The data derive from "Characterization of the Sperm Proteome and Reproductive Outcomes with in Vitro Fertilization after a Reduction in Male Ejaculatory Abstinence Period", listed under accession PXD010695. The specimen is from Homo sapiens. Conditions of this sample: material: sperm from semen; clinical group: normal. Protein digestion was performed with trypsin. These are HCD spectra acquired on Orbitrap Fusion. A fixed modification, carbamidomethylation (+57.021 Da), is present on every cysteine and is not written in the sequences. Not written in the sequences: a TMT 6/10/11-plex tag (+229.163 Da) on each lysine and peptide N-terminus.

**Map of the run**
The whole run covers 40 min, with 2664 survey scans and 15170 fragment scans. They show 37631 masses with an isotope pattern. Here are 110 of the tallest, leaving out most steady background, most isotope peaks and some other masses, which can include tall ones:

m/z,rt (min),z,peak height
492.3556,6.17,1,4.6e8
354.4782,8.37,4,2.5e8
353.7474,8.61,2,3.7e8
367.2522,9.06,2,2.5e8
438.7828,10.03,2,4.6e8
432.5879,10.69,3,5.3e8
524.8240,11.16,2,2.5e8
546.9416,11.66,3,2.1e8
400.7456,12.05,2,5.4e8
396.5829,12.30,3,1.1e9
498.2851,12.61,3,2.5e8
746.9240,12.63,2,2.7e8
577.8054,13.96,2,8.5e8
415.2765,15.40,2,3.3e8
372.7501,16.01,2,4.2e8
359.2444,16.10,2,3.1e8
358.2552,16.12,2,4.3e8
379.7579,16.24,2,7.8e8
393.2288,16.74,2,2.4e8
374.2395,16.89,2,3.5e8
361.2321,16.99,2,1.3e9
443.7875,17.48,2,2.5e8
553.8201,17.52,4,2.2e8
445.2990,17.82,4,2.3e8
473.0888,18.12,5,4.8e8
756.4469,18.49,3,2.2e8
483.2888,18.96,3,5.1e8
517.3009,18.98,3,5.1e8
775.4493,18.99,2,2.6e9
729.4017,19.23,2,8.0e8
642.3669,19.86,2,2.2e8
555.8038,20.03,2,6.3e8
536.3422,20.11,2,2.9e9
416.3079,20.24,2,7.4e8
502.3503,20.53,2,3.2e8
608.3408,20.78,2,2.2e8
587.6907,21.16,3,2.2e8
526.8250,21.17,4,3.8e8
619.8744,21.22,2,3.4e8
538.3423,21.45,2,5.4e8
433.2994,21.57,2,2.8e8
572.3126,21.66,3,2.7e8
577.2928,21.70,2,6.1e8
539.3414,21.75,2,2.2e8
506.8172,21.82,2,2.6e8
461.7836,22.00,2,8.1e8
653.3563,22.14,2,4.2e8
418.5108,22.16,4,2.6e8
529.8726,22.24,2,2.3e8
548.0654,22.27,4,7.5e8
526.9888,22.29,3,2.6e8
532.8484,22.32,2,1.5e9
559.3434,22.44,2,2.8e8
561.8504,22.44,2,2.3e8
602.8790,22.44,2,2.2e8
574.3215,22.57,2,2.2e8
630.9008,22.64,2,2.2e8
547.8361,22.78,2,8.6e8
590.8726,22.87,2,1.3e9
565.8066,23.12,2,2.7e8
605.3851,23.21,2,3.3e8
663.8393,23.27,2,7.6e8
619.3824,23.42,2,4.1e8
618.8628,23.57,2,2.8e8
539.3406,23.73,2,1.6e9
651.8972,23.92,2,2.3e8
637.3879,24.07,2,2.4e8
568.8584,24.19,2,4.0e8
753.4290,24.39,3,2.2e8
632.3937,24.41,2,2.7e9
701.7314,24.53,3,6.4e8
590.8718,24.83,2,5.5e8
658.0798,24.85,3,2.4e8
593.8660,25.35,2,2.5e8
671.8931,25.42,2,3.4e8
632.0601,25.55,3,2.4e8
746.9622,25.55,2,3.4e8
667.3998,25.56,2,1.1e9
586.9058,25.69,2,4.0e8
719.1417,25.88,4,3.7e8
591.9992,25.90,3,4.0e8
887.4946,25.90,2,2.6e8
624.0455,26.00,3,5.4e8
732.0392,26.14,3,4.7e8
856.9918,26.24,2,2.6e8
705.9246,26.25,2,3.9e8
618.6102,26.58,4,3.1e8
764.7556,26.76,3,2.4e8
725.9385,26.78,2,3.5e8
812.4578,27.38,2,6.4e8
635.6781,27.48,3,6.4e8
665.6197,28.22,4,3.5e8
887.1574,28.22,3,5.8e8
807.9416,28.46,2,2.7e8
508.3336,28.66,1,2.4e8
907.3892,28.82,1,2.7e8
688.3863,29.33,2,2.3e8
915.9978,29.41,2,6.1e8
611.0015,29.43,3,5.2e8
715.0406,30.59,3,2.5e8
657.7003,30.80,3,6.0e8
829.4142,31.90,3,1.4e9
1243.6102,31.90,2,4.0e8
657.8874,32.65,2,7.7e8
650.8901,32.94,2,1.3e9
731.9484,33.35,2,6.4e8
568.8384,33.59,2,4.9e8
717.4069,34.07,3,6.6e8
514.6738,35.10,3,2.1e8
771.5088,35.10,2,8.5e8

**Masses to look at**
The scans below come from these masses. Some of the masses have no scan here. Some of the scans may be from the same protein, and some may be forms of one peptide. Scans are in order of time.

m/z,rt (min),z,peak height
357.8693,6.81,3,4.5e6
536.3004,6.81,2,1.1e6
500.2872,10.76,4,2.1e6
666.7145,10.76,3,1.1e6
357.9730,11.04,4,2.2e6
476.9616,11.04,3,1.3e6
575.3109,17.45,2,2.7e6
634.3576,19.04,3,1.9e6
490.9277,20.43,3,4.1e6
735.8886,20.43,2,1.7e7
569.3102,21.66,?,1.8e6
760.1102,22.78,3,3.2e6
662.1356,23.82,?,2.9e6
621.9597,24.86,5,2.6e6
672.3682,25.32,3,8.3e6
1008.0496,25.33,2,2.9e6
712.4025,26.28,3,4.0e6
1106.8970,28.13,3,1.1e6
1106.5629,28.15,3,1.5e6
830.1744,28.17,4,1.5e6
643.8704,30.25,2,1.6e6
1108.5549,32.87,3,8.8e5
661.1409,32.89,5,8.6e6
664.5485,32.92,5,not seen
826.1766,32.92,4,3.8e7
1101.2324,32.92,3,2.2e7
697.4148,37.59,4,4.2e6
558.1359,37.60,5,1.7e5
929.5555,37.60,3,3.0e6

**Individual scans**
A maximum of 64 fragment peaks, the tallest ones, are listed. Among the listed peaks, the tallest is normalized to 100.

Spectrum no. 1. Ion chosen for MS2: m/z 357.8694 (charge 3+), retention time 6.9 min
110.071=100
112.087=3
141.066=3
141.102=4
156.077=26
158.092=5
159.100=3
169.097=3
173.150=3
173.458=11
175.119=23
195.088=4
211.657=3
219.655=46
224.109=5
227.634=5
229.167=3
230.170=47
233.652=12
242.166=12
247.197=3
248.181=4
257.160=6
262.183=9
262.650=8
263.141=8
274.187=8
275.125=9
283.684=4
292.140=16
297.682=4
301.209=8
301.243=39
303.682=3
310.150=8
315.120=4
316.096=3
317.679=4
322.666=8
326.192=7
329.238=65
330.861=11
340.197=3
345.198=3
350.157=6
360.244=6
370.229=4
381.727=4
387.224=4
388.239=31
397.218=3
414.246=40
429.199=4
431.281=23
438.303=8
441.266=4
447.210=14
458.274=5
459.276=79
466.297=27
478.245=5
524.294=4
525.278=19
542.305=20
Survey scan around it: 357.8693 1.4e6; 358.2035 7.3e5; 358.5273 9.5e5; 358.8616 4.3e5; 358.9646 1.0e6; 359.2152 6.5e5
Assignment: VHQGM(+15.99)VR (prob. 0.99)
Source protein: Isoaspartyl peptidase/L-asparaginase (ASRGL1, Q7L266)
Annotated peaks:
110.071=100 H immonium
112.087=3 R-NH3 immonium
141.066=3 none
141.102=4 none
156.077=26 none
158.092=5 y1-NH3
159.100=3 none
169.097=3 none
173.150=3 none
173.458=11 none
175.119=23 y1
195.088=4 none
211.657=3 none
219.655=46 none
224.109=5 none
227.634=5 none
229.167=3 none
230.170=47 whole tag
233.652=12 b2++
242.166=12 none
247.197=3 none
248.181=4 none
257.160=6 y2-NH3
262.183=9 none
262.650=8 none
263.141=8 none
274.187=8 y2
275.125=9 none
283.684=4 none
292.140=16 none
297.682=4 b3++
301.209=8 none
301.243=39 a1
303.682=3 none
310.150=8 none
315.120=4 none
316.096=3 none
317.679=4 b4-NH3++
322.666=8 none
326.192=7 b4++
329.238=65 b1
330.861=11 none
340.197=3 none
345.198=3 none
350.157=6 none
360.244=6 none
370.229=4 none
381.727=4 none
387.224=4 none
388.239=31 none
397.218=3 none
414.246=40 y4-CH4SO
429.199=4 none
431.281=23 none
438.303=8 a2
441.266=4 none
447.210=14 none
458.274=5 none
459.276=79 none
466.297=27 b2
478.245=5 y4
524.294=4 none
525.278=19 none
542.305=20 y5-CH4SO

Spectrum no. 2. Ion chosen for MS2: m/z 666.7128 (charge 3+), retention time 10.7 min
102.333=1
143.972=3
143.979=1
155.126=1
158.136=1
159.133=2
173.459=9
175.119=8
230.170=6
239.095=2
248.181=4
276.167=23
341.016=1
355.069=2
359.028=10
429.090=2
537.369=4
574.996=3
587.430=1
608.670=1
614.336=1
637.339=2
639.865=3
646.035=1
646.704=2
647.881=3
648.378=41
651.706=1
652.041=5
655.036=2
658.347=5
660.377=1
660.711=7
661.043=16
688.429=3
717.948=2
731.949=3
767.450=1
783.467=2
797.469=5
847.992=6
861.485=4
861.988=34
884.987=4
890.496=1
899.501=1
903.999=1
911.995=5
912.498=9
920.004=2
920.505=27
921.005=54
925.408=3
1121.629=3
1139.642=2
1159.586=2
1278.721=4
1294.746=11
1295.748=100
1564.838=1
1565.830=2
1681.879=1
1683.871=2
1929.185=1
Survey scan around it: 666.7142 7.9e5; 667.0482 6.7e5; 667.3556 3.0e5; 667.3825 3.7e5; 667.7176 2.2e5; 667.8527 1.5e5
Assignment: KKESTNSMETR (prob. 0.99)
Source protein: Prefoldin subunit 3 (VBP1, P61758)
Annotated peaks:
102.333=1 none
143.972=3 none
143.979=1 none
155.126=1 none
158.136=1 none
159.133=2 none
173.459=9 none
175.119=8 y1
230.170=6 whole tag
239.095=2 none
248.181=4 none
276.167=23 y2
341.016=1 none
355.069=2 none
359.028=10 none
429.090=2 none
537.369=4 b3++
574.996=3 none
587.430=1 b1
608.670=1 none
614.336=1 none
637.339=2 none
639.865=3 none
646.035=1 none
646.704=2 none
647.881=3 none
648.378=41 none
651.706=1 none
652.041=5 none
655.036=2 none
658.347=5 none
660.377=1 none
660.711=7 parent-H2O+++
661.043=16 parent-NH3+++
688.429=3 b6++
717.948=2 none
731.949=3 b7++
767.450=1 none
783.467=2 none
797.469=5 b8++
847.992=6 none
861.485=4 none
861.988=34 b9++
884.987=4 none
890.496=1 none
899.501=1 none
903.999=1 b10-NH3++
911.995=5 none
912.498=9 none
920.004=2 none
920.505=27 none
921.005=54 none
925.408=3 y8
1121.629=3 none
1139.642=2 none
1159.586=2 none
1278.721=4 none
1294.746=11 none
1295.748=100 none
1564.838=1 none
1565.830=2 none
1681.879=1 none
1683.871=2 none
1929.185=1 none

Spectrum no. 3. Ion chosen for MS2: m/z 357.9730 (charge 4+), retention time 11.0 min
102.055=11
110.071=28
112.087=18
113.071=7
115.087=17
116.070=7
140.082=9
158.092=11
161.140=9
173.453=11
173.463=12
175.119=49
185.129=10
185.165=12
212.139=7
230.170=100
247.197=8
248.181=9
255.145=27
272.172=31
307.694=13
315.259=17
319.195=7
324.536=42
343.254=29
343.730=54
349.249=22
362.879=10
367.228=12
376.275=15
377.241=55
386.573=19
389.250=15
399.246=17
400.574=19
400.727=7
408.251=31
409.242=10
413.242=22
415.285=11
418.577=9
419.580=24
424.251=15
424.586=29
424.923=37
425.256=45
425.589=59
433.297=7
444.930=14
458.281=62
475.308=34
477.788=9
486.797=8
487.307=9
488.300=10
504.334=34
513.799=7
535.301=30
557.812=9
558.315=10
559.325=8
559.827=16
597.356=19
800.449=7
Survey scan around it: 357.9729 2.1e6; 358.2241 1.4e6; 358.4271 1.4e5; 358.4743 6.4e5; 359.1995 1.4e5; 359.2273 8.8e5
Assignment: IDREGKPR (prob. 0.99)
Source protein: Small ribosomal subunit protein eS12 (RPS12, P25398)
Annotated peaks:
102.055=11 E immonium
110.071=28 none
112.087=18 R-NH3 immonium
113.071=7 none
115.087=17 none
116.070=7 none
140.082=9 none
158.092=11 y1-NH3
161.140=9 none
173.453=11 none
173.463=12 none
175.119=49 y1
185.129=10 none
185.165=12 none
212.139=7 none
230.170=100 whole tag
247.197=8 none
248.181=9 none
255.145=27 y2-NH3
272.172=31 y2
307.694=13 b3++
315.259=17 a1
319.195=7 none
324.536=42 y6+++
343.254=29 b1
343.730=54 y4++
349.249=22 none
362.879=10 y7+++
367.228=12 none
376.275=15 none
377.241=55 none
386.573=19 b6+++
389.250=15 none
399.246=17 y5-H2O++
400.574=19 none
400.727=7 b5++
408.251=31 y5++
409.242=10 none
413.242=22 none
415.285=11 none
418.577=9 none
419.580=24 none
424.251=15 none
424.586=29 none
424.923=37 none
425.256=45 none
425.589=59 none
433.297=7 none
444.930=14 none
458.281=62 b2
475.308=34 none
477.788=9 y6-NH3++
486.797=8 none
487.307=9 none
488.300=10 none
504.334=34 none
513.799=7 none
535.301=30 y7-NH3++
557.812=9 none
558.315=10 none
559.325=8 none
559.827=16 none
597.356=19 b3-NH3
800.449=7 b5

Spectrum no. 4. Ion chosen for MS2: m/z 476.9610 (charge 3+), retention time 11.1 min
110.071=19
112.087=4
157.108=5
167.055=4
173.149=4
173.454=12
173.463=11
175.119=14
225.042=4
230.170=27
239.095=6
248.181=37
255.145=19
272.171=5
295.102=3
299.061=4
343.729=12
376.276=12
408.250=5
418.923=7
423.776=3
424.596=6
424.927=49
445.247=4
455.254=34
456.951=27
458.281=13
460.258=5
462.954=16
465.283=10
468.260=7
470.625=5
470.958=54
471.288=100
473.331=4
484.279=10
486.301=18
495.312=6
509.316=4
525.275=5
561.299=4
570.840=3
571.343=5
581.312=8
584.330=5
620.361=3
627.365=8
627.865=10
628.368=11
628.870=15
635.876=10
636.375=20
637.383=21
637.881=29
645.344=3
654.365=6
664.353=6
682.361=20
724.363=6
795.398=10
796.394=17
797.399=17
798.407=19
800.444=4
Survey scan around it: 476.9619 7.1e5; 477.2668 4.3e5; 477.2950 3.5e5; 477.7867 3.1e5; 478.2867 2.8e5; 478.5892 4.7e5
The same neutral mass as scan 3, in a different charge state and at about the same time. Shared peaks include that scan's b2, b5, y1, y2, y4++ and y5++.
Assignment: IDREGKPR (prob. 0.99)
Source protein: Small ribosomal subunit protein eS12 (RPS12, P25398)
Annotated peaks:
110.071=19 none
112.087=4 R-NH3 immonium
157.108=5 y1-H2O
167.055=4 none
173.149=4 none
173.454=12 none
173.463=11 none
175.119=14 y1
225.042=4 none
230.170=27 whole tag
239.095=6 none
248.181=37 none
255.145=19 y2-NH3
272.171=5 y2
295.102=3 none
299.061=4 none
343.729=12 y4++
376.276=12 none
408.250=5 y5++
418.923=7 none
423.776=3 none
424.596=6 none
424.927=49 none
445.247=4 none
455.254=34 none
456.951=27 none
458.281=13 b2
460.258=5 none
462.954=16 none
465.283=10 none
468.260=7 none
470.625=5 none
470.958=54 parent-H2O+++
471.288=100 parent-NH3+++
473.331=4 none
484.279=10 none
486.301=18 y6++
495.312=6 none
509.316=4 none
525.275=5 none
561.299=4 none
570.840=3 b6-NH3++
571.343=5 none
581.312=8 none
584.330=5 none
620.361=3 none
627.365=8 none
627.865=10 none
628.368=11 none
628.870=15 none
635.876=10 none
636.375=20 none
637.383=21 none
637.881=29 none
645.344=3 none
654.365=6 none
664.353=6 none
682.361=20 none
724.363=6 none
795.398=10 none
796.394=17 none
797.399=17 none
798.407=19 none
800.444=4 b5

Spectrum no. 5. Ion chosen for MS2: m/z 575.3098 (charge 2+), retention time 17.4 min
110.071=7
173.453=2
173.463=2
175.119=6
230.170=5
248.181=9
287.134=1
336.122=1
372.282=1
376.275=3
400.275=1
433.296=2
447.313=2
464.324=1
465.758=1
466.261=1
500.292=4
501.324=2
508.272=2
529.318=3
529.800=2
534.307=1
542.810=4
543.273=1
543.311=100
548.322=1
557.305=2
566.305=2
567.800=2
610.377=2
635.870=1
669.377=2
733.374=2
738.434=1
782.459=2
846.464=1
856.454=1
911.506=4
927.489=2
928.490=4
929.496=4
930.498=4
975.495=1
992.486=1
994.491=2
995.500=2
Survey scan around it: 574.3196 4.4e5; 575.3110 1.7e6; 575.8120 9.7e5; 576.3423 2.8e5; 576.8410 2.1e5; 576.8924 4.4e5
Assignment: GLEM(+15.99)GLER (prob. 0.70); else other (prob. 0.30)
Source protein: EF-hand domain-containing family member B (EFHB, Q8N7U6), if the peptide is right
Annotated peaks:
110.071=7 none
173.453=2 none
173.463=2 none
175.119=6 y1
230.170=5 whole tag
248.181=9 none
287.134=1 y2-NH3
336.122=1 none
372.282=1 a2
376.275=3 none
400.275=1 b2
433.296=2 none
447.313=2 none
464.324=1 none
465.758=1 none
466.261=1 none
500.292=4 none
501.324=2 a3
508.272=2 none
529.318=3 b3
529.800=2 none
534.307=1 none
542.810=4 none
543.273=1 none
543.311=100 parent-CH4SO++
548.322=1 none
557.305=2 y5-CH4SO
566.305=2 parent-H2O++
567.800=2 none
610.377=2 none
635.870=1 none
669.377=2 b5-CH4SO
733.374=2 b5
738.434=1 none
782.459=2 b6-CH4SO
846.464=1 b6
856.454=1 none
911.506=4 b7-CH4SO
927.489=2 none
928.490=4 none
929.496=4 none
930.498=4 none
975.495=1 b7
992.486=1 none
994.491=2 none
995.500=2 none

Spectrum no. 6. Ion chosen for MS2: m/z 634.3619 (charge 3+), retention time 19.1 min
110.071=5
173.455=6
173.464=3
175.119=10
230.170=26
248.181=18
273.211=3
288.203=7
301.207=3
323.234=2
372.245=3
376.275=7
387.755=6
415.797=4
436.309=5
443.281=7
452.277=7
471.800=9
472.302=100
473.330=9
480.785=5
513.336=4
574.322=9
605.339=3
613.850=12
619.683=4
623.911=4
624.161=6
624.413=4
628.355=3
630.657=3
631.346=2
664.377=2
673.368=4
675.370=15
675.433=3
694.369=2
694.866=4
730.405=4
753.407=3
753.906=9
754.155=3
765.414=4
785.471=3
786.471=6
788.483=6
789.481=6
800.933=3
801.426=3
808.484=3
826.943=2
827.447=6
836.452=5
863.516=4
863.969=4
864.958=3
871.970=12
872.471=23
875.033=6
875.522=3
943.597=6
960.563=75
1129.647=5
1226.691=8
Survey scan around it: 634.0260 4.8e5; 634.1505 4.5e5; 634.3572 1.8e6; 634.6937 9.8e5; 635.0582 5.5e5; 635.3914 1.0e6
Assignment: AAAMTPPEEELKR (prob. 0.90)
Source protein: Rab3 GTPase-activating protein catalytic subunit (RAB3GAP1, Q15042)
Annotated peaks:
110.071=5 none
173.455=6 none
173.464=3 none
175.119=10 y1
230.170=26 whole tag
248.181=18 none
273.211=3 a1
288.203=7 none
301.207=3 b1
323.234=2 y3++
372.245=3 b2
376.275=7 none
387.755=6 y4++
415.797=4 none
436.309=5 none
443.281=7 b3
452.277=7 y5++
471.800=9 none
472.302=100 none
473.330=9 none
480.785=5 none
513.336=4 none
574.322=9 b4
605.339=3 y8-NH3++
613.850=12 y8++
619.683=4 none
623.911=4 none
624.161=6 none
624.413=4 none
628.355=3 parent-H2O+++
630.657=3 none
631.346=2 none
664.377=2 y9++
673.368=4 none
675.370=15 b5
675.433=3 none
694.369=2 none
694.866=4 none
730.405=4 none
753.407=3 none
753.906=9 none
754.155=3 none
765.414=4 y11++
785.471=3 none
786.471=6 none
788.483=6 none
789.481=6 none
800.933=3 y12++
801.426=3 none
808.484=3 none
826.943=2 none
827.447=6 none
836.452=5 none
863.516=4 none
863.969=4 b12++
864.958=3 none
871.970=12 none
872.471=23 none
875.033=6 none
875.522=3 none
943.597=6 none
960.563=75 none
1129.647=5 y7
1226.691=8 y8

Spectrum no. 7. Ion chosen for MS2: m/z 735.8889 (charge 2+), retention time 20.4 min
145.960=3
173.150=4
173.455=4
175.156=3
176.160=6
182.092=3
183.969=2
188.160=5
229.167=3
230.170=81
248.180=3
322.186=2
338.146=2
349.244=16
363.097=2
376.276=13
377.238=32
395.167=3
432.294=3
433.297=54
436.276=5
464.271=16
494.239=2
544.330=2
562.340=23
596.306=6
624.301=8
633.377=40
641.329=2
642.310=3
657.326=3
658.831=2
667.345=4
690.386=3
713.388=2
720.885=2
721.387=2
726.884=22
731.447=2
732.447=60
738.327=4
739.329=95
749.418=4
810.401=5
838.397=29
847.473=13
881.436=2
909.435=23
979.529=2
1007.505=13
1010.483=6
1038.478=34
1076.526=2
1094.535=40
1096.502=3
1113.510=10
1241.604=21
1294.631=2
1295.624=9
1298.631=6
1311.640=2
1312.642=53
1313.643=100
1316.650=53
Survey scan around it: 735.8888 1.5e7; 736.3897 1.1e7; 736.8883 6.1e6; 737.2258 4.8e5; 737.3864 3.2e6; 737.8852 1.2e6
Assignment: FSCDVAEGK (prob. 0.99)
Source protein: Glycogen debranching enzyme (AGL, P35573)
Annotated peaks:
145.960=3 none
173.150=4 none
173.455=4 none
175.156=3 none
176.160=6 none
182.092=3 none
183.969=2 none
188.160=5 none
229.167=3 none
230.170=81 whole tag
248.180=3 none
322.186=2 none
338.146=2 none
349.244=16 a1
363.097=2 int. SCD
376.276=13 y1
377.238=32 b1
395.167=3 none
432.294=3 none
433.297=54 y2
436.276=5 a2
464.271=16 b2
494.239=2 none
544.330=2 y3-H2O
562.340=23 y3
596.306=6 a3
624.301=8 b3
633.377=40 y4
641.329=2 none
642.310=3 none
657.326=3 none
658.831=2 none
667.345=4 none
690.386=3 none
713.388=2 none
720.885=2 none
721.387=2 none
726.884=22 parent-H2O++
731.447=2 none
732.447=60 y5
738.327=4 none
739.329=95 b4
749.418=4 none
810.401=5 a5
838.397=29 b5
847.473=13 y6
881.436=2 a6
909.435=23 b6
979.529=2 none
1007.505=13 y7
1010.483=6 a7
1038.478=34 b7
1076.526=2 y8-H2O
1094.535=40 y8
1096.502=3 none
1113.510=10 none
1241.604=21 none
1294.631=2 none
1295.624=9 none
1298.631=6 none
1311.640=2 none
1312.642=53 none
1313.643=100 none
1316.650=53 none

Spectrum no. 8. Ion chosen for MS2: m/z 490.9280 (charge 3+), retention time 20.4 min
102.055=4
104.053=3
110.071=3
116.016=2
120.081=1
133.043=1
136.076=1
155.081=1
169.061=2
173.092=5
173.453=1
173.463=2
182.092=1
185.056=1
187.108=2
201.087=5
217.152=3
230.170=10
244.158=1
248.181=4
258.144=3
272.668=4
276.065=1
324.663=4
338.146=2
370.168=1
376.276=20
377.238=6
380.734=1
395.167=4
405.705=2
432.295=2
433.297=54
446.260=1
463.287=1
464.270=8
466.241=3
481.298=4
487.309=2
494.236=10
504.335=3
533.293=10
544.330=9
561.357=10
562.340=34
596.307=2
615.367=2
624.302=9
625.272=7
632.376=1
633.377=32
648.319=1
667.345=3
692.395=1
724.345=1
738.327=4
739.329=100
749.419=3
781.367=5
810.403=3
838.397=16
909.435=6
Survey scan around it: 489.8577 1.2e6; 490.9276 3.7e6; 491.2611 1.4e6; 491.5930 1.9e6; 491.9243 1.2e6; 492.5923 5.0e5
The same neutral mass as scan 7, at another charge and at about the same time. Shared peaks include that scan's b3, b4, b5, b6, y1, y2, y3 and y4.
Assignment: FSCDVAEGK (prob. 0.99)
Source protein: Glycogen debranching enzyme (AGL, P35573)
Annotated peaks:
102.055=4 E immonium
104.053=3 none
110.071=3 none
116.016=2 none
120.081=1 F immonium
133.043=1 C(cam) immonium
136.076=1 none
155.081=1 none
169.061=2 none
173.092=5 int. AE-CO
173.453=1 none
173.463=2 none
182.092=1 none
185.056=1 none
187.108=2 none
201.087=5 int. AE
217.152=3 y2++
230.170=10 whole tag
244.158=1 none
248.181=4 none
258.144=3 none
272.668=4 y3-H2O++
276.065=1 int. CD
324.663=4 none
338.146=2 none
370.168=1 none
376.276=20 y1
377.238=6 b1
380.734=1 none
395.167=4 none
405.705=2 none
432.295=2 none
433.297=54 y2
446.260=1 b2-H2O
463.287=1 none
464.270=8 b2
466.241=3 none
481.298=4 none
487.309=2 none
494.236=10 none
504.335=3 none
533.293=10 none
544.330=9 y3-H2O
561.357=10 none
562.340=34 y3
596.307=2 a3
615.367=2 y4-H2O
624.302=9 b3
625.272=7 none
632.376=1 none
633.377=32 y4
648.319=1 none
667.345=3 none
692.395=1 none
724.345=1 none
738.327=4 none
739.329=100 b4
749.419=3 none
781.367=5 none
810.403=3 a5
838.397=16 b5
909.435=6 b6

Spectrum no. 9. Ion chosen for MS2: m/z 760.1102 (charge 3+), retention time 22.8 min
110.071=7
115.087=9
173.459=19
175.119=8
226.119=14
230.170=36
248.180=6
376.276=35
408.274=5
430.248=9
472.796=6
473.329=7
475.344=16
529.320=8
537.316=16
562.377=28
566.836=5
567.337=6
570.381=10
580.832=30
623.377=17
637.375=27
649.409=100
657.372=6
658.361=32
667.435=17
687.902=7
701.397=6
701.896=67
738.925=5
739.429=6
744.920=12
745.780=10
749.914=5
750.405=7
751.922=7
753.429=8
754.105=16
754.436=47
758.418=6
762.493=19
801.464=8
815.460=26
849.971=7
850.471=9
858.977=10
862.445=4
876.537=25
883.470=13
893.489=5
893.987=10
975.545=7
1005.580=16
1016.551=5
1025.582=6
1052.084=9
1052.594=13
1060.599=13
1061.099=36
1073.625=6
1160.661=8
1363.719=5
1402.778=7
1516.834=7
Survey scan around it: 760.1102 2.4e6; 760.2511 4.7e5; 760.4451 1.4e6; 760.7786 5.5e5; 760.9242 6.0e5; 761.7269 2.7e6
Assignment: VKEEESLENISSVK (prob. 0.99)
Source protein: Rab3 GTPase-activating protein catalytic subunit (RAB3GAP1, Q15042)
Annotated peaks:
110.071=7 none
115.087=9 none
173.459=19 none
175.119=8 none
226.119=14 none
230.170=36 whole tag
248.180=6 none
376.276=35 y1
408.274=5 b3++
430.248=9 none
472.796=6 b4++
473.329=7 none
475.344=16 y2
529.320=8 none
537.316=16 b5++
562.377=28 y3
566.836=5 none
567.337=6 none
570.381=10 none
580.832=30 b6++
623.377=17 none
637.375=27 b7++
649.409=100 y4
657.372=6 none
658.361=32 none
667.435=17 none
687.902=7 none
701.397=6 none
701.896=67 b8++
738.925=5 none
739.429=6 none
744.920=12 none
745.780=10 none
749.914=5 b9-H2O++
750.405=7 b9-NH3++
751.922=7 none
753.429=8 none
754.105=16 parent-H2O+++
754.436=47 parent-NH3+++
758.418=6 none
762.493=19 y5
801.464=8 none
815.460=26 b10++
849.971=7 b11-H2O++
850.471=9 b11-H2O++ M+1
858.977=10 b11++
862.445=4 none
876.537=25 y6
883.470=13 none
893.489=5 b12-H2O++
893.987=10 b12-NH3++
975.545=7 y13++
1005.580=16 y7
1016.551=5 none
1025.582=6 none
1052.084=9 none
1052.594=13 none
1060.599=13 none
1061.099=36 none
1073.625=6 b5
1160.661=8 b6
1363.719=5 none
1402.778=7 b8
1516.834=7 b9

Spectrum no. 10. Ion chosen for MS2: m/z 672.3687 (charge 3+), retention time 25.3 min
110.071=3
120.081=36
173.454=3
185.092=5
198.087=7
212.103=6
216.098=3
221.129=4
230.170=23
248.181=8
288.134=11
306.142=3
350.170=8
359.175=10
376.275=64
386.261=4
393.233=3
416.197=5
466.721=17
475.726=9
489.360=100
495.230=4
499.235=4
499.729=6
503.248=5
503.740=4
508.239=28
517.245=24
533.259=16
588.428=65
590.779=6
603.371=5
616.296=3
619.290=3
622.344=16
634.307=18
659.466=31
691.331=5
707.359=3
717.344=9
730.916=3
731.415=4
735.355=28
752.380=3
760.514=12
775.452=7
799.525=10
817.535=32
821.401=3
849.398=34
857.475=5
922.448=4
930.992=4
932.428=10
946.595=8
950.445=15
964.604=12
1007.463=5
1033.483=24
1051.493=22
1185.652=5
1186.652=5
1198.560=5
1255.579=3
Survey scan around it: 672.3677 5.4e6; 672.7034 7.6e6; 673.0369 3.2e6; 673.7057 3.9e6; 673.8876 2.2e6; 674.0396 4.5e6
Assignment: GMDTTNTTFGTAVIK (prob. 0.99)
Source protein: EF-hand domain-containing family member B (EFHB, Q8N7U6)
Annotated peaks:
110.071=3 none
120.081=36 F immonium
173.454=3 none
185.092=5 none
198.087=7 int. TN-H2O
212.103=6 none
216.098=3 int. TN
221.129=4 none
230.170=23 whole tag
248.181=8 none
288.134=11 none
306.142=3 none
350.170=8 int. TTF
359.175=10 none
376.275=64 y1
386.261=4 none
393.233=3 none
416.197=5 none
466.721=17 none
475.726=9 none
489.360=100 y2
495.230=4 none
499.235=4 none
499.729=6 none
503.248=5 none
503.740=4 none
508.239=28 none
517.245=24 none
533.259=16 b3
588.428=65 y3
590.779=6 none
603.371=5 none
616.296=3 b4-H2O
619.290=3 none
622.344=16 none
634.307=18 b4
659.466=31 y4
691.331=5 none
707.359=3 a5
717.344=9 b5-H2O
730.916=3 none
731.415=4 none
735.355=28 b5
752.380=3 none
760.514=12 y5
775.452=7 none
799.525=10 y6-H2O
817.535=32 y6
821.401=3 a6
849.398=34 b6
857.475=5 none
922.448=4 a7
930.992=4 none
932.428=10 b7-H2O
946.595=8 y7-H2O
950.445=15 b7
964.604=12 y7
1007.463=5 none
1033.483=24 b8-H2O
1051.493=22 b8
1185.652=5 none
1186.652=5 none
1198.560=5 b9
1255.579=3 b10

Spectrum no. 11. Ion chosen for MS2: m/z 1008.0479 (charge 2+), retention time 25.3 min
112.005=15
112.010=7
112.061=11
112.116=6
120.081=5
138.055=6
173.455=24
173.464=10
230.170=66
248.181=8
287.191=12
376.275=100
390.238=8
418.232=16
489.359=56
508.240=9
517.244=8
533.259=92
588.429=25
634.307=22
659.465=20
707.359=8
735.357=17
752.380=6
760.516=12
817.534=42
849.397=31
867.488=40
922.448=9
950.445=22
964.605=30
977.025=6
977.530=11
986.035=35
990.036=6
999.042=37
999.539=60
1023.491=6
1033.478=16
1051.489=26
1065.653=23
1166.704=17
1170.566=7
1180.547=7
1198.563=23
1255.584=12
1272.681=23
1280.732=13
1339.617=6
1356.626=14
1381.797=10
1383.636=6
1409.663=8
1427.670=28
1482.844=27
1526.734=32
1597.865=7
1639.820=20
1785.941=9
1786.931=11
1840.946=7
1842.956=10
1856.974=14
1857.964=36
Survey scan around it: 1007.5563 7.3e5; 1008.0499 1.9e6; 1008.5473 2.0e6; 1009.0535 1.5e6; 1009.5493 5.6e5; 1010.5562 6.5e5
The same neutral mass as scan 10, at another charge and at about the same time. Shared peaks include scan 10's b10, y1, y2, y3, y4, y5, y6 and y7.
Assignment: GMDTTNTTFGTAVIK (prob. 0.99)
Source protein: EF-hand domain-containing family member B (EFHB, Q8N7U6)
Annotated peaks:
112.005=15 none
112.010=7 none
112.061=11 none
112.116=6 none
120.081=5 F immonium
138.055=6 none
173.455=24 none
173.464=10 none
230.170=66 whole tag
248.181=8 none
287.191=12 b1
376.275=100 y1
390.238=8 a2
418.232=16 b2
489.359=56 y2
508.240=9 none
517.244=8 none
533.259=92 b3
588.429=25 y3
634.307=22 b4
659.465=20 y4
707.359=8 a5
735.357=17 b5
752.380=6 none
760.516=12 y5
817.534=42 y6
849.397=31 b6
867.488=40 none
922.448=9 a7
950.445=22 b7
964.605=30 y7
977.025=6 none
977.530=11 none
986.035=35 none
990.036=6 none
999.042=37 parent-H2O++
999.539=60 parent-NH3++
1023.491=6 a8
1033.478=16 b8-H2O
1051.489=26 b8
1065.653=23 y8
1166.704=17 y9
1170.566=7 a9
1180.547=7 b9-H2O
1198.563=23 b9
1255.584=12 b10
1272.681=23 none
1280.732=13 y10
1339.617=6 none
1356.626=14 b11
1381.797=10 y11
1383.636=6 none
1409.663=8 b12-H2O
1427.670=28 b12
1482.844=27 y12
1526.734=32 b13
1597.865=7 y13
1639.820=20 b14
1785.941=9 none
1786.931=11 none
1840.946=7 none
1842.956=10 none
1856.974=14 none
1857.964=36 none

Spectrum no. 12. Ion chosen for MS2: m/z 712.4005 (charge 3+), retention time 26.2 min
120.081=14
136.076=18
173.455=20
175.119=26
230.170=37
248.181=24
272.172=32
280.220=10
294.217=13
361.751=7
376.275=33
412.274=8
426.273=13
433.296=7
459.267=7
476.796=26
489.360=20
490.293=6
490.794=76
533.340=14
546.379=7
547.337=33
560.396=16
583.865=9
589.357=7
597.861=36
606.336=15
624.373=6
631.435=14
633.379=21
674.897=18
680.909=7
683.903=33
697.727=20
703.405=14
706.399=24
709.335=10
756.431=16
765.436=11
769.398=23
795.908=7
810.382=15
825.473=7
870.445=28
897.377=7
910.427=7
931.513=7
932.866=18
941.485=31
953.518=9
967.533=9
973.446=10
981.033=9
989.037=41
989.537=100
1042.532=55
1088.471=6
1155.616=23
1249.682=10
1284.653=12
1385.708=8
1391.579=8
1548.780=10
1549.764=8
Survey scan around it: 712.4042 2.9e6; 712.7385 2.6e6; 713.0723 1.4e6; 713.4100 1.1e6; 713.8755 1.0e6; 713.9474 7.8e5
Assignment: KYTEITATYFQGVR (prob. 0.99)
Source protein: Glycogen debranching enzyme (AGL, P35573)
Annotated peaks:
120.081=14 F immonium
136.076=18 Y immonium
173.455=20 none
175.119=26 y1
230.170=37 whole tag
248.181=24 none
272.172=32 none
280.220=10 none
294.217=13 b1++
361.751=7 none
376.275=33 none
412.274=8 none
426.273=13 b3++
433.296=7 none
459.267=7 y4
476.796=26 none
489.360=20 none
490.293=6 none
490.794=76 b4++
533.340=14 none
546.379=7 none
547.337=33 b5++
560.396=16 none
583.865=9 none
589.357=7 none
597.861=36 b6++
606.336=15 y5
624.373=6 b7-H2O++
631.435=14 none
633.379=21 b7++
674.897=18 b8-H2O++
680.909=7 none
683.903=33 b8++
697.727=20 none
703.405=14 none
706.399=24 parent-H2O+++
709.335=10 none
756.431=16 b9-H2O++
765.436=11 b9++
769.398=23 y6
795.908=7 none
810.382=15 none
825.473=7 none
870.445=28 y7
897.377=7 none
910.427=7 none
931.513=7 b12++
932.866=18 none
941.485=31 y8
953.518=9 none
967.533=9 none
973.446=10 none
981.033=9 none
989.037=41 none
989.537=100 none
1042.532=55 y9
1088.471=6 none
1155.616=23 y10
1249.682=10 none
1284.653=12 y11
1385.708=8 y12
1391.579=8 none
1548.780=10 y13
1549.764=8 none

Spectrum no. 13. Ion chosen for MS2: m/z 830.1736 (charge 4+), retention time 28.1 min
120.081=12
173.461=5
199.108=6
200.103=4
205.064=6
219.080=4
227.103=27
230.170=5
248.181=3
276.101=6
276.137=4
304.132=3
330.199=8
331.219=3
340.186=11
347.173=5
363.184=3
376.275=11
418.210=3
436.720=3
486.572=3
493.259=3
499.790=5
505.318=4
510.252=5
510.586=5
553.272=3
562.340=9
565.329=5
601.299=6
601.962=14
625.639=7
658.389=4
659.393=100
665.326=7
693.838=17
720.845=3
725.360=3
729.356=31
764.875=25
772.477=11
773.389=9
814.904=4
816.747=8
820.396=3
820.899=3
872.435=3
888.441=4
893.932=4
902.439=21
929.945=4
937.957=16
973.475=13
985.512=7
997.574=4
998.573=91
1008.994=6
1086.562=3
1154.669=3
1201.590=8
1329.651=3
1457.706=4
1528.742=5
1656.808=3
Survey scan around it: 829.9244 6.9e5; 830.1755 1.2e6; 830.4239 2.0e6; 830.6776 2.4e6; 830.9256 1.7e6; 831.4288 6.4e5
Assignment: TPHCFLTDQGAAQFAAAM(+15.99)GVPEIPGEK (prob. 0.99)
Source protein: Isoaspartyl peptidase/L-asparaginase (ASRGL1, Q7L266)
Annotated peaks:
120.081=12 F immonium
173.461=5 none
199.108=6 int. PE-CO
200.103=4 int. AQ
205.064=6 int. M(+15.99)G
219.080=4 int. AM(+15.99)
227.103=27 int. PE
230.170=5 whole tag
248.181=3 none
276.101=6 int. AM(+15.99)G
276.137=4 int. QF
304.132=3 int. M(+15.99)GV
330.199=8 y4++
331.219=3 b1
340.186=11 int. PEI
347.173=5 int. AQF
363.184=3 b4++
376.275=11 y1
418.210=3 int. AAQF
436.720=3 b5++
486.572=3 none
493.259=3 b6++
499.790=5 y7++
505.318=4 y2
510.252=5 none
510.586=5 none
553.272=3 none
562.340=9 y3
565.329=5 b3
601.299=6 b8++
601.962=14 none
625.639=7 none
658.389=4 none
659.393=100 y4
665.326=7 b9++
693.838=17 b10++
720.845=3 b11-NH3++
725.360=3 b4
729.356=31 b11++
764.875=25 b12++
772.477=11 y5
773.389=9 none
814.904=4 none
816.747=8 none
820.396=3 b13-NH3++
820.899=3 b13-NH3++ M+1
872.435=3 b5
888.441=4 none
893.932=4 b14-NH3++
902.439=21 b14++
929.945=4 none
937.957=16 b15++
973.475=13 b16++
985.512=7 b6
997.574=4 none
998.573=91 y7
1008.994=6 b17++
1086.562=3 b7
1154.669=3 y9
1201.590=8 b8
1329.651=3 b9
1457.706=4 b11
1528.742=5 b12
1656.808=3 b13

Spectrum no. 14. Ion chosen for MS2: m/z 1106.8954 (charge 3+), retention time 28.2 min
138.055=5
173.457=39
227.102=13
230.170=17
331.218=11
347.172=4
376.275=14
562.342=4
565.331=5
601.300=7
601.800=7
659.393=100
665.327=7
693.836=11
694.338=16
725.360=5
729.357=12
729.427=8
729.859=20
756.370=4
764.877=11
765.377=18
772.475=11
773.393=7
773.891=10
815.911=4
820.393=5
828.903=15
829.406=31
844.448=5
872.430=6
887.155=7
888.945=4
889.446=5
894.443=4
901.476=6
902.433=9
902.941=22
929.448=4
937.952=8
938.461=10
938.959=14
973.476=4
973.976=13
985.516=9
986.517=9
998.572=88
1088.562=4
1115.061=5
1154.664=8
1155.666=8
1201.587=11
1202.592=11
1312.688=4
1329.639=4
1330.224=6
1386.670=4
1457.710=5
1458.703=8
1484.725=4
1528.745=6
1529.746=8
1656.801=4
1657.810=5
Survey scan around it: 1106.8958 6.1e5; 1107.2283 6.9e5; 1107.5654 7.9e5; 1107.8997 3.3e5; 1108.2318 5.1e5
Assignment: TPHCFLTDQGAAQFAAAM(+15.99)GVPEIPGEK as its M+1 isotope (prob. 0.90)
Source protein: Isoaspartyl peptidase/L-asparaginase (ASRGL1, Q7L266)
Annotated peaks:
138.055=5 none
173.457=39 none
227.102=13 int. PE
230.170=17 whole tag
331.218=11 b1
347.172=4 int. AQF
376.275=14 y1
562.342=4 y3
565.331=5 b3
601.300=7 b8++
601.800=7 b8++ M+1
659.393=100 y4
665.327=7 b9++
693.836=11 b10++
694.338=16 b10++ M+1
725.360=5 b4
729.357=12 b11++
729.427=8 none
729.859=20 b11++ M+1
756.370=4 b12-NH3++
764.877=11 b12++
765.377=18 b12++ M+1
772.475=11 y5
773.393=7 none
773.891=10 none
815.911=4 none
820.393=5 b13-NH3++
828.903=15 b13++
829.406=31 b13++ M+1
844.448=5 none
872.430=6 b5
887.155=7 none
888.945=4 none
889.446=5 none
894.443=4 none
901.476=6 none
902.433=9 b14++
902.941=22 b14++ M+1
929.448=4 b15-NH3++
937.952=8 b15++
938.461=10 b15++ M+1
938.959=14 b15++ M+2
973.476=4 b16++
973.976=13 b16++ M+1
985.516=9 b6
986.517=9 y18-NH3++
998.572=88 y7
1088.562=4 none
1115.061=5 none
1154.664=8 y9
1155.666=8 y9 M+1
1201.587=11 b8
1202.592=11 b8 M+1
1312.688=4 none
1329.639=4 b9
1330.224=6 none
1386.670=4 b10
1457.710=5 b11
1458.703=8 b11 M+1
1484.725=4 none
1528.745=6 b12
1529.746=8 b12 M+1
1656.801=4 b13
1657.810=5 b13 M+1

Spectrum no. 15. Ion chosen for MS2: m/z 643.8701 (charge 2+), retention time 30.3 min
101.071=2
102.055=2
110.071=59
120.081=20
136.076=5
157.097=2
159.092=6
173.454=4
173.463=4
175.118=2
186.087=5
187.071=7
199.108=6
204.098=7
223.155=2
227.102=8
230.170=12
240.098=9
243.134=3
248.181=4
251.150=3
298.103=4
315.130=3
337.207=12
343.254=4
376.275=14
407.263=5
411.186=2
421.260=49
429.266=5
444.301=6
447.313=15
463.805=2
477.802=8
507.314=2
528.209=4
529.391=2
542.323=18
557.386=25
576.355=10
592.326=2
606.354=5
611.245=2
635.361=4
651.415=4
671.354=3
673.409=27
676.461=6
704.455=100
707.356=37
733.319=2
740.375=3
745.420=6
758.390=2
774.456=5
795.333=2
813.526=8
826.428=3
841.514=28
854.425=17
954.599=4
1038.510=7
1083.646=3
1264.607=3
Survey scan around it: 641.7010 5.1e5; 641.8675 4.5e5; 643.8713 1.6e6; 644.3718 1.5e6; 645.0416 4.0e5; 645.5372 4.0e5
Assignment: LTLFHIEQG (prob. 0.99)
Source protein: Isoaspartyl peptidase/L-asparaginase (ASRGL1, Q7L266)
Annotated peaks:
101.071=2 Q immonium
102.055=2 E immonium
110.071=59 H immonium
120.081=20 F immonium
136.076=5 none
157.097=2 none
159.092=6 none
173.454=4 none
173.463=4 none
175.118=2 none
186.087=5 y2-H2O
187.071=7 y2-NH3
199.108=6 none
204.098=7 y2
223.155=2 int. HI-CO
227.102=8 none
230.170=12 whole tag
240.098=9 none
243.134=3 int. IE
248.181=4 none
251.150=3 int. HI
298.103=4 none
315.130=3 y3-H2O
337.207=12 none
343.254=4 b1
376.275=14 none
407.263=5 none
411.186=2 none
421.260=49 b5++
429.266=5 none
444.301=6 b2
447.313=15 none
463.805=2 none
477.802=8 b6++
507.314=2 none
528.209=4 none
529.391=2 a3
542.323=18 b7++
557.386=25 b3
576.355=10 none
592.326=2 none
606.354=5 b8++
611.245=2 none
635.361=4 parent-NH3++
651.415=4 none
671.354=3 none
673.409=27 none
676.461=6 a4
704.455=100 b4
707.356=37 none
733.319=2 none
740.375=3 none
745.420=6 none
758.390=2 none
774.456=5 none
795.333=2 none
813.526=8 none
826.428=3 none
841.514=28 b5
854.425=17 none
954.599=4 b6
1038.510=7 none
1083.646=3 b7
1264.607=3 none

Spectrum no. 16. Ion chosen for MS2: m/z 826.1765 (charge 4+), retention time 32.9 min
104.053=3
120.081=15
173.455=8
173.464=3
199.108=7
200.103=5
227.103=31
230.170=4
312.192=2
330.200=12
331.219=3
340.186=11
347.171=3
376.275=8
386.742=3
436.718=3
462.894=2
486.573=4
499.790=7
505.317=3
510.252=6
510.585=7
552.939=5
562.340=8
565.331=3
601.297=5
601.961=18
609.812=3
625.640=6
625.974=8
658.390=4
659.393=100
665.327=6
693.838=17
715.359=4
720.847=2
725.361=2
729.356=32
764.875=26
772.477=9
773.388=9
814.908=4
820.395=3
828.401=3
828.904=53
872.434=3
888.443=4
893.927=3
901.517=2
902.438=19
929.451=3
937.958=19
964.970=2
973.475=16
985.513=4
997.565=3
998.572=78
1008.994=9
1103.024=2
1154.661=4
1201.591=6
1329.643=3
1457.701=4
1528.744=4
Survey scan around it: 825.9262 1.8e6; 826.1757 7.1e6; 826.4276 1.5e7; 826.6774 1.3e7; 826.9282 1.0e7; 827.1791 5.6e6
Against scan 13, this peptide measures about 15.99 Da lighter. Recurring here: scan 13's y2, y3, y4, y4++, y5, y7, y7++ and y9.
Assignment: TPHCFLTDQGAAQFAAAMGVPEIPGEK (prob. 0.99)
Source protein: Isoaspartyl peptidase/L-asparaginase (ASRGL1, Q7L266)
Annotated peaks:
104.053=3 M immonium
120.081=15 F immonium
173.455=8 none
173.464=3 none
199.108=7 int. PE-CO
200.103=5 int. AQ
227.103=31 int. PE
230.170=4 whole tag
312.192=2 none
330.200=12 y4++
331.219=3 b1
340.186=11 int. PEI
347.171=3 int. AQF
376.275=8 y1
386.742=3 y5++
436.718=3 b5++
462.894=2 none
486.573=4 none
499.790=7 y7++
505.317=3 y2
510.252=6 none
510.585=7 none
552.939=5 none
562.340=8 y3
565.331=3 b3
601.297=5 b8++
601.961=18 none
609.812=3 none
625.640=6 none
625.974=8 none
658.390=4 none
659.393=100 y4
665.327=6 b9++
693.838=17 b10++
715.359=4 none
720.847=2 b11-NH3++
725.361=2 b4
729.356=32 b11++
764.875=26 b12++
772.477=9 y5
773.388=9 none
814.908=4 none
820.395=3 b13-NH3++
828.401=3 none
828.904=53 b13++
872.434=3 b5
888.443=4 none
893.927=3 b14-NH3++
901.517=2 y6
902.438=19 b14++
929.451=3 b15-NH3++
937.958=19 b15++
964.970=2 b16-NH3++
973.475=16 b16++
985.513=4 b6
997.565=3 none
998.572=78 y7
1008.994=9 b17++
1103.024=2 b19++
1154.661=4 y9
1201.591=6 b8
1329.643=3 b9
1457.701=4 b11
1528.744=4 b12

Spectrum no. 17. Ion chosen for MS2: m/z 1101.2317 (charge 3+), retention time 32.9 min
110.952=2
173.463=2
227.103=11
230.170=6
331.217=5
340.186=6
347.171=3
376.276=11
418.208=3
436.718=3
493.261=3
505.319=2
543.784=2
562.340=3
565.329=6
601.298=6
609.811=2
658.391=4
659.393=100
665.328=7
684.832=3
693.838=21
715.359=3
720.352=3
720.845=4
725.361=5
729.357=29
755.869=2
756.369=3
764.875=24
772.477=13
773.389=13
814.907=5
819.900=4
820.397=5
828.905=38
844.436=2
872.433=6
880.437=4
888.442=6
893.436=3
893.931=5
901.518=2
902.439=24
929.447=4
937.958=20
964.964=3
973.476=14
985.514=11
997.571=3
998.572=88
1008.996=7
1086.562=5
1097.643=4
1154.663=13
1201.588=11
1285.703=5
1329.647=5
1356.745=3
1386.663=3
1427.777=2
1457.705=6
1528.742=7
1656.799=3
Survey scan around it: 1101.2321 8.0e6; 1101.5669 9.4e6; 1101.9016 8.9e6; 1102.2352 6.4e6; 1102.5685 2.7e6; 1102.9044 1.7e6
Same neutral mass as scan 16, at another charge and at about the same time. The peaks in common include that scan's y1, y2, y3, y4, y5, y6, y7 and y9.
Assignment: TPHCFLTDQGAAQFAAAMGVPEIPGEK (prob. 0.99)
Source protein: Isoaspartyl peptidase/L-asparaginase (ASRGL1, Q7L266)
Annotated peaks:
110.952=2 none
173.463=2 none
227.103=11 int. PE
230.170=6 whole tag
331.217=5 b1
340.186=6 int. PEI
347.171=3 int. AQF
376.276=11 y1
418.208=3 int. AAQF
436.718=3 b5++
493.261=3 b6++
505.319=2 y2
543.784=2 b7++
562.340=3 y3
565.329=6 b3
601.298=6 b8++
609.811=2 none
658.391=4 none
659.393=100 y4
665.328=7 b9++
684.832=3 b10-H2O++
693.838=21 b10++
715.359=3 none
720.352=3 b11-H2O++
720.845=4 b11-NH3++
725.361=5 b4
729.357=29 b11++
755.869=2 b12-H2O++
756.369=3 b12-NH3++
764.875=24 b12++
772.477=13 y5
773.389=13 none
814.907=5 none
819.900=4 b13-H2O++
820.397=5 b13-NH3++
828.905=38 b13++
844.436=2 a5
872.433=6 b5
880.437=4 none
888.442=6 none
893.436=3 b14-H2O++
893.931=5 b14-NH3++
901.518=2 y6
902.439=24 b14++
929.447=4 b15-NH3++
937.958=20 b15++
964.964=3 b16-NH3++
973.476=14 b16++
985.514=11 b6
997.571=3 none
998.572=88 y7
1008.996=7 b17++
1086.562=5 b7
1097.643=4 y8
1154.663=13 y9
1201.588=11 b8
1285.703=5 y10
1329.647=5 b9
1356.745=3 y11
1386.663=3 b10
1427.777=2 y12
1457.705=6 b11
1528.742=7 b12
1656.799=3 b13

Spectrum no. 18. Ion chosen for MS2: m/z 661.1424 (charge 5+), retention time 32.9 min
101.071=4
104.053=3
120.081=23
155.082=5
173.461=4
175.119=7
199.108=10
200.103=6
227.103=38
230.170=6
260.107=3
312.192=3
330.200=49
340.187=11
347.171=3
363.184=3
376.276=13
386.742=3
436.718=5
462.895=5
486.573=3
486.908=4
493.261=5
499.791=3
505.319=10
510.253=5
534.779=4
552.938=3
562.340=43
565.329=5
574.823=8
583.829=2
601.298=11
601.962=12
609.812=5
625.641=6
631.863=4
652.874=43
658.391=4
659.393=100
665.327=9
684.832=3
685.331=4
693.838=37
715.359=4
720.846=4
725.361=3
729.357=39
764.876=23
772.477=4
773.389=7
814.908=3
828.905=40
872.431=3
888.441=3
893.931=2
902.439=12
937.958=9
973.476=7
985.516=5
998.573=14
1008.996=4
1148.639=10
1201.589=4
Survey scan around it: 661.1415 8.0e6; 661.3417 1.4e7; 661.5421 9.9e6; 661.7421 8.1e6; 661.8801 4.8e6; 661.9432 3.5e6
The same neutral mass as scan 16, in a different charge state and at about the same time. The peaks in common include scan 16's y2, y3, y4, y4++, y5, y5++, y7 and y7++.
Assignment: TPHCFLTDQGAAQFAAAMGVPEIPGEK (prob. 0.99)
Source protein: Isoaspartyl peptidase/L-asparaginase (ASRGL1, Q7L266)
Annotated peaks:
101.071=4 Q immonium
104.053=3 M immonium
120.081=23 F immonium
155.082=5 int. PG
173.461=4 none
175.119=7 none
199.108=10 int. PE-CO
200.103=6 int. AQ
227.103=38 int. PE
230.170=6 whole tag
260.107=3 int. AMG
312.192=3 none
330.200=49 y4++
340.187=11 int. PEI
347.171=3 int. AQF
363.184=3 b4++
376.276=13 y1
386.742=3 y5++
436.718=5 b5++
462.895=5 none
486.573=3 none
486.908=4 none
493.261=5 b6++
499.791=3 y7++
505.319=10 y2
510.253=5 none
534.779=4 b7-H2O++
552.938=3 none
562.340=43 y3
565.329=5 b3
574.823=8 none
583.829=2 none
601.298=11 b8++
601.962=12 none
609.812=5 none
625.641=6 none
631.863=4 none
652.874=43 none
658.391=4 none
659.393=100 y4
665.327=9 b9++
684.832=3 b10-H2O++
685.331=4 b10-NH3++
693.838=37 b10++
715.359=4 none
720.846=4 b11-NH3++
725.361=3 b4
729.357=39 b11++
764.876=23 b12++
772.477=4 y5
773.389=7 none
814.908=3 none
828.905=40 b13++
872.431=3 b5
888.441=3 none
893.931=2 b14-NH3++
902.439=12 b14++
937.958=9 b15++
973.476=7 b16++
985.516=5 b6
998.573=14 y7
1008.996=4 b17++
1148.639=10 none
1201.589=4 b8

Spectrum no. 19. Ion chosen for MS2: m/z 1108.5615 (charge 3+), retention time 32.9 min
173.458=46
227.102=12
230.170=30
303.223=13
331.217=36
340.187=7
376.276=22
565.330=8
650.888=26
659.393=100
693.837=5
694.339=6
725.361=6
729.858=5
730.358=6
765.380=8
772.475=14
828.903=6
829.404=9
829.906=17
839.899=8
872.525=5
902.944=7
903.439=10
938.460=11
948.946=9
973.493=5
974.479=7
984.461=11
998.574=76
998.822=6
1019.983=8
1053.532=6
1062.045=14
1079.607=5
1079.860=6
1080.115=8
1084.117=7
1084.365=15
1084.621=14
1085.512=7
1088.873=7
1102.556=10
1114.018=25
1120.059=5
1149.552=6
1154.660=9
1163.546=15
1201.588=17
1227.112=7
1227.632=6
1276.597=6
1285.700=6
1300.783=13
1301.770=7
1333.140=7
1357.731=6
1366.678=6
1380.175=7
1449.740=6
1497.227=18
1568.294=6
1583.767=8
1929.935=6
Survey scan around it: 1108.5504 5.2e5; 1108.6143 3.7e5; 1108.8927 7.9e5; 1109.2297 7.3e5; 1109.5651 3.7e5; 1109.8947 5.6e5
Assignment: not identified

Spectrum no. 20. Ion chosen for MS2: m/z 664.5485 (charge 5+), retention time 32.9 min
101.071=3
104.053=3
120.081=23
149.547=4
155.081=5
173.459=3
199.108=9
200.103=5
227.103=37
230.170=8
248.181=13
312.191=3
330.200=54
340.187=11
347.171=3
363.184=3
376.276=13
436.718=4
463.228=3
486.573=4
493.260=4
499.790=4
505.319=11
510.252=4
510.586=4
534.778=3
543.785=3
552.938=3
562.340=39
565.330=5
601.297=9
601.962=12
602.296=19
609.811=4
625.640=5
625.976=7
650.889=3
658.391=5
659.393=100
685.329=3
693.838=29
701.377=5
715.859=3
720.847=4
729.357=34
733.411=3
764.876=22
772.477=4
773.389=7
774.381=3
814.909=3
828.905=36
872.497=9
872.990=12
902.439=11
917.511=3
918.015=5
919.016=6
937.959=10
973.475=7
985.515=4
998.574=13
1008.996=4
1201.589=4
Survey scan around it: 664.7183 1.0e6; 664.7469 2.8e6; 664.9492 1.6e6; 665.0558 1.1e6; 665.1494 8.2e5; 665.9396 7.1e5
Assignment: TPHCFLTDQGAAQFAAAM(+15.99)GVPEIPGEK as its M+1 isotope (prob. 0.90)
Source protein: Isoaspartyl peptidase/L-asparaginase (ASRGL1, Q7L266)
Annotated peaks:
101.071=3 Q immonium
104.053=3 M immonium
120.081=23 F immonium
149.547=4 none
155.081=5 int. PG
173.459=3 none
199.108=9 int. PE-CO
200.103=5 int. AQ
227.103=37 int. PE
230.170=8 whole tag
248.181=13 none
312.191=3 none
330.200=54 y4++
340.187=11 int. PEI
347.171=3 int. AQF
363.184=3 b4++
376.276=13 y1
436.718=4 b5++
463.228=3 none
486.573=4 none
493.260=4 b6++
499.790=4 y7++
505.319=11 y2
510.252=4 none
510.586=4 none
534.778=3 b7-H2O++
543.785=3 b7++
552.938=3 none
562.340=39 y3
565.330=5 b3
601.297=9 b8++
601.962=12 none
602.296=19 none
609.811=4 none
625.640=5 none
625.976=7 none
650.889=3 none
658.391=5 none
659.393=100 y4
685.329=3 b10-NH3++
693.838=29 b10++
701.377=5 none
715.859=3 none
720.847=4 b11-NH3++
729.357=34 b11++
733.411=3 none
764.876=22 b12++
772.477=4 y5
773.389=7 none
774.381=3 none
814.909=3 none
828.905=36 b13++
872.497=9 none
872.990=12 none
902.439=11 b14++
917.511=3 none
918.015=5 none
919.016=6 none
937.959=10 b15++
973.475=7 b16++
985.515=4 b6
998.574=13 y7
1008.996=4 b17++
1201.589=4 b8

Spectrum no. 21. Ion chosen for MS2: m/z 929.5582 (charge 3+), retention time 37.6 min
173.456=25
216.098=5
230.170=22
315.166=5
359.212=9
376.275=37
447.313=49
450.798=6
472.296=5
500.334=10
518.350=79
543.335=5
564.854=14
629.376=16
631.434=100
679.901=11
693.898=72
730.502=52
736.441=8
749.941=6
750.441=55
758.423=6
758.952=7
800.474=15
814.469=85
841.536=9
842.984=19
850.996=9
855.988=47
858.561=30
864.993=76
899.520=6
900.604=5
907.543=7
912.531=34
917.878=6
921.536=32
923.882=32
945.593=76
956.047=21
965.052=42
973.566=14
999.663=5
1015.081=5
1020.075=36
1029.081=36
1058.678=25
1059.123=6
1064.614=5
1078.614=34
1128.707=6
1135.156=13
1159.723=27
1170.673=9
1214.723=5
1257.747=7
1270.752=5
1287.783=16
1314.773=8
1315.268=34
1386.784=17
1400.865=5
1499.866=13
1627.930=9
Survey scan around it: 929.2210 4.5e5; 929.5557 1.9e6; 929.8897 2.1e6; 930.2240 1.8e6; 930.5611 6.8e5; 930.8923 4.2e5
Assignment: ELAKVEEEIQTLSQVLAAK (prob. 0.99)
Source protein: Tumor protein D52 (TPD52, P55327)
Annotated peaks:
173.456=25 none
216.098=5 int. SQ
230.170=22 whole tag
315.166=5 int. SQV
359.212=9 b1
376.275=37 y1
447.313=49 y2
450.798=6 b4++
472.296=5 b2
500.334=10 b5++
518.350=79 y3
543.335=5 b3
564.854=14 b6++
629.376=16 b7++
631.434=100 y4
679.901=11 none
693.898=72 b8++
730.502=52 y5
736.441=8 none
749.941=6 none
750.441=55 b9++
758.423=6 none
758.952=7 none
800.474=15 none
814.469=85 b10++
841.536=9 y6-NH3
842.984=19 none
850.996=9 none
855.988=47 b11-H2O++
858.561=30 y6
864.993=76 b11++
899.520=6 none
900.604=5 none
907.543=7 none
912.531=34 b12-H2O++
917.878=6 none
921.536=32 b12++
923.882=32 parent-NH3+++
945.593=76 y7
956.047=21 b13-H2O++
965.052=42 b13++
973.566=14 none
999.663=5 b5
1015.081=5 none
1020.075=36 b14-H2O++
1029.081=36 b14++
1058.678=25 y8
1059.123=6 none
1064.614=5 none
1078.614=34 b15++
1128.707=6 b6
1135.156=13 b16++
1159.723=27 y9
1170.673=9 b17++
1214.723=5 y18++
1257.747=7 b7
1270.752=5 y10-NH3
1287.783=16 y10
1314.773=8 none
1315.268=34 none
1386.784=17 b8
1400.865=5 y11
1499.866=13 b9
1627.930=9 b10

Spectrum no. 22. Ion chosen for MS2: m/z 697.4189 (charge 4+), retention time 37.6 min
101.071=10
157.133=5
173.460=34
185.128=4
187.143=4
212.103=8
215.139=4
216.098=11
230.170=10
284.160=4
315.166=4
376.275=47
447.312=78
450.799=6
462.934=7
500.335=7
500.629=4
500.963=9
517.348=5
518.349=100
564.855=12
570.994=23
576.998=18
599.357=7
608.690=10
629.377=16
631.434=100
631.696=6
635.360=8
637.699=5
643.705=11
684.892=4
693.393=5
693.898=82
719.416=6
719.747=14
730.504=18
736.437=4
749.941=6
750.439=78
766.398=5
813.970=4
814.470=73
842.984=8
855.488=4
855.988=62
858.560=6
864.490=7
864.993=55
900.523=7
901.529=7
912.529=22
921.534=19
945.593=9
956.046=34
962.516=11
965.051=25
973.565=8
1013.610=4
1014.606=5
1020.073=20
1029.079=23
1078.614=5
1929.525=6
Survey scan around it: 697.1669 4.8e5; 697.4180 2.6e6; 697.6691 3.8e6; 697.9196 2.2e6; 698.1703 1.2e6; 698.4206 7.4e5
Same neutral mass as scan 21, in a different charge state and at about the same time. Shared peaks include scan 21's b15++, y1, y2, y3, y4, y5, y6 and y7.
Assignment: ELAKVEEEIQTLSQVLAAK (prob. 0.99)
Source protein: Tumor protein D52 (TPD52, P55327)
Annotated peaks:
101.071=10 Q immonium
157.133=5 int. LA-CO
173.460=34 none
185.128=4 int. LA
187.143=4 int. TL-CO
212.103=8 none
215.139=4 int. TL
216.098=11 int. SQ
230.170=10 whole tag
284.160=4 none
315.166=4 int. SQV
376.275=47 y1
447.312=78 y2
450.799=6 b4++
462.934=7 none
500.335=7 b5++
500.629=4 none
500.963=9 none
517.348=5 none
518.349=100 y3
564.855=12 b6++
570.994=23 none
576.998=18 none
599.357=7 none
608.690=10 none
629.377=16 b7++
631.434=100 y4
631.696=6 none
635.360=8 none
637.699=5 none
643.705=11 none
684.892=4 b8-H2O++
693.393=5 none
693.898=82 b8++
719.416=6 none
719.747=14 none
730.504=18 y5
736.437=4 none
749.941=6 none
750.439=78 b9++
766.398=5 none
813.970=4 none
814.470=73 b10++
842.984=8 none
855.488=4 none
855.988=62 b11-H2O++
858.560=6 y6
864.490=7 none
864.993=55 b11++
900.523=7 none
901.529=7 none
912.529=22 b12-H2O++
921.534=19 b12++
945.593=9 y7
956.046=34 b13-H2O++
962.516=11 none
965.051=25 b13++
973.565=8 none
1013.610=4 none
1014.606=5 none
1020.073=20 b14-H2O++
1029.079=23 b14++
1078.614=5 b15++
1929.525=6 none
Probably mixed in: EDVLTLLLPVMGDSK [z=3] - 635.360 = y4, 766.398 = y5, 900.523 = b6, 962.516 = y7, 1013.610 = b7

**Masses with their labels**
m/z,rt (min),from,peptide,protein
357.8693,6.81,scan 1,VHQGM(+15.99)VR,ASRGL1
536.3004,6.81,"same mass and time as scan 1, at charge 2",VHQGM(+15.99)VR,ASRGL1
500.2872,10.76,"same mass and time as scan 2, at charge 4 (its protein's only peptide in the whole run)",KKESTNSMETR,VBP1 (rests on one peptide)
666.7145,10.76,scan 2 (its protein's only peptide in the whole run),KKESTNSMETR,VBP1 (rests on one peptide)
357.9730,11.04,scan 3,IDREGKPR,RPS12
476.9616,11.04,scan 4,IDREGKPR,RPS12
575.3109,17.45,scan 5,GLEM(+15.99)GLER (uncertain),"EFHB, if the peptide is right"
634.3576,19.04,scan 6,AAAMTPPEEELKR,RAB3GAP1
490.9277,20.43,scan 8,FSCDVAEGK,AGL
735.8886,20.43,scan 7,FSCDVAEGK,AGL
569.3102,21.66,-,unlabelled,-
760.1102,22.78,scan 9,VKEEESLENISSVK,RAB3GAP1
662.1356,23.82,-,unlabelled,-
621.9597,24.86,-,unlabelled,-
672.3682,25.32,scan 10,GMDTTNTTFGTAVIK,EFHB
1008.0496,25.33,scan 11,GMDTTNTTFGTAVIK,EFHB
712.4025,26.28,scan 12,KYTEITATYFQGVR,AGL
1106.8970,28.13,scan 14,TPHCFLTDQGAAQFAAAM(+15.99)GVPEIPGEK as its M+1 isotope,ASRGL1
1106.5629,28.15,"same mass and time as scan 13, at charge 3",TPHCFLTDQGAAQFAAAM(+15.99)GVPEIPGEK,ASRGL1
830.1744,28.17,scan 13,TPHCFLTDQGAAQFAAAM(+15.99)GVPEIPGEK,ASRGL1
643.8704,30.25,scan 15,LTLFHIEQG,ASRGL1
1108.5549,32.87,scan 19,unlabelled,-
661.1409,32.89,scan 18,TPHCFLTDQGAAQFAAAMGVPEIPGEK,ASRGL1
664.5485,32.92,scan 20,TPHCFLTDQGAAQFAAAM(+15.99)GVPEIPGEK as its M+1 isotope,ASRGL1
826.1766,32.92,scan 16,TPHCFLTDQGAAQFAAAMGVPEIPGEK,ASRGL1
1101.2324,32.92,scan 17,TPHCFLTDQGAAQFAAAMGVPEIPGEK,ASRGL1
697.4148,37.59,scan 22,ELAKVEEEIQTLSQVLAAK,TPD52
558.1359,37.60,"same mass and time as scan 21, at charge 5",ELAKVEEEIQTLSQVLAAK,TPD52
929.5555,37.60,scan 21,ELAKVEEEIQTLSQVLAAK,TPD52

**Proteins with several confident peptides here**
- Scans 1, 13, 14, 15, 16, 17, 18 and 20: 3 peptides of Isoaspartyl peptidase/L-asparaginase (ASRGL1, Q7L266). These scans cover residues 23-29, 112-138 and 233-241 of its 308 residues.
- Scans 6 and 9: 2 peptides of Rab3 GTPase-activating protein catalytic subunit (RAB3GAP1, Q15042). These scans cover residues 792-805 and 904-916 of its 981 residues.
- Scans 7, 8 and 12: 2 peptides of Glycogen debranching enzyme (AGL, P35573). These scans cover residues 257-265 and 511-524 of its 1532 residues.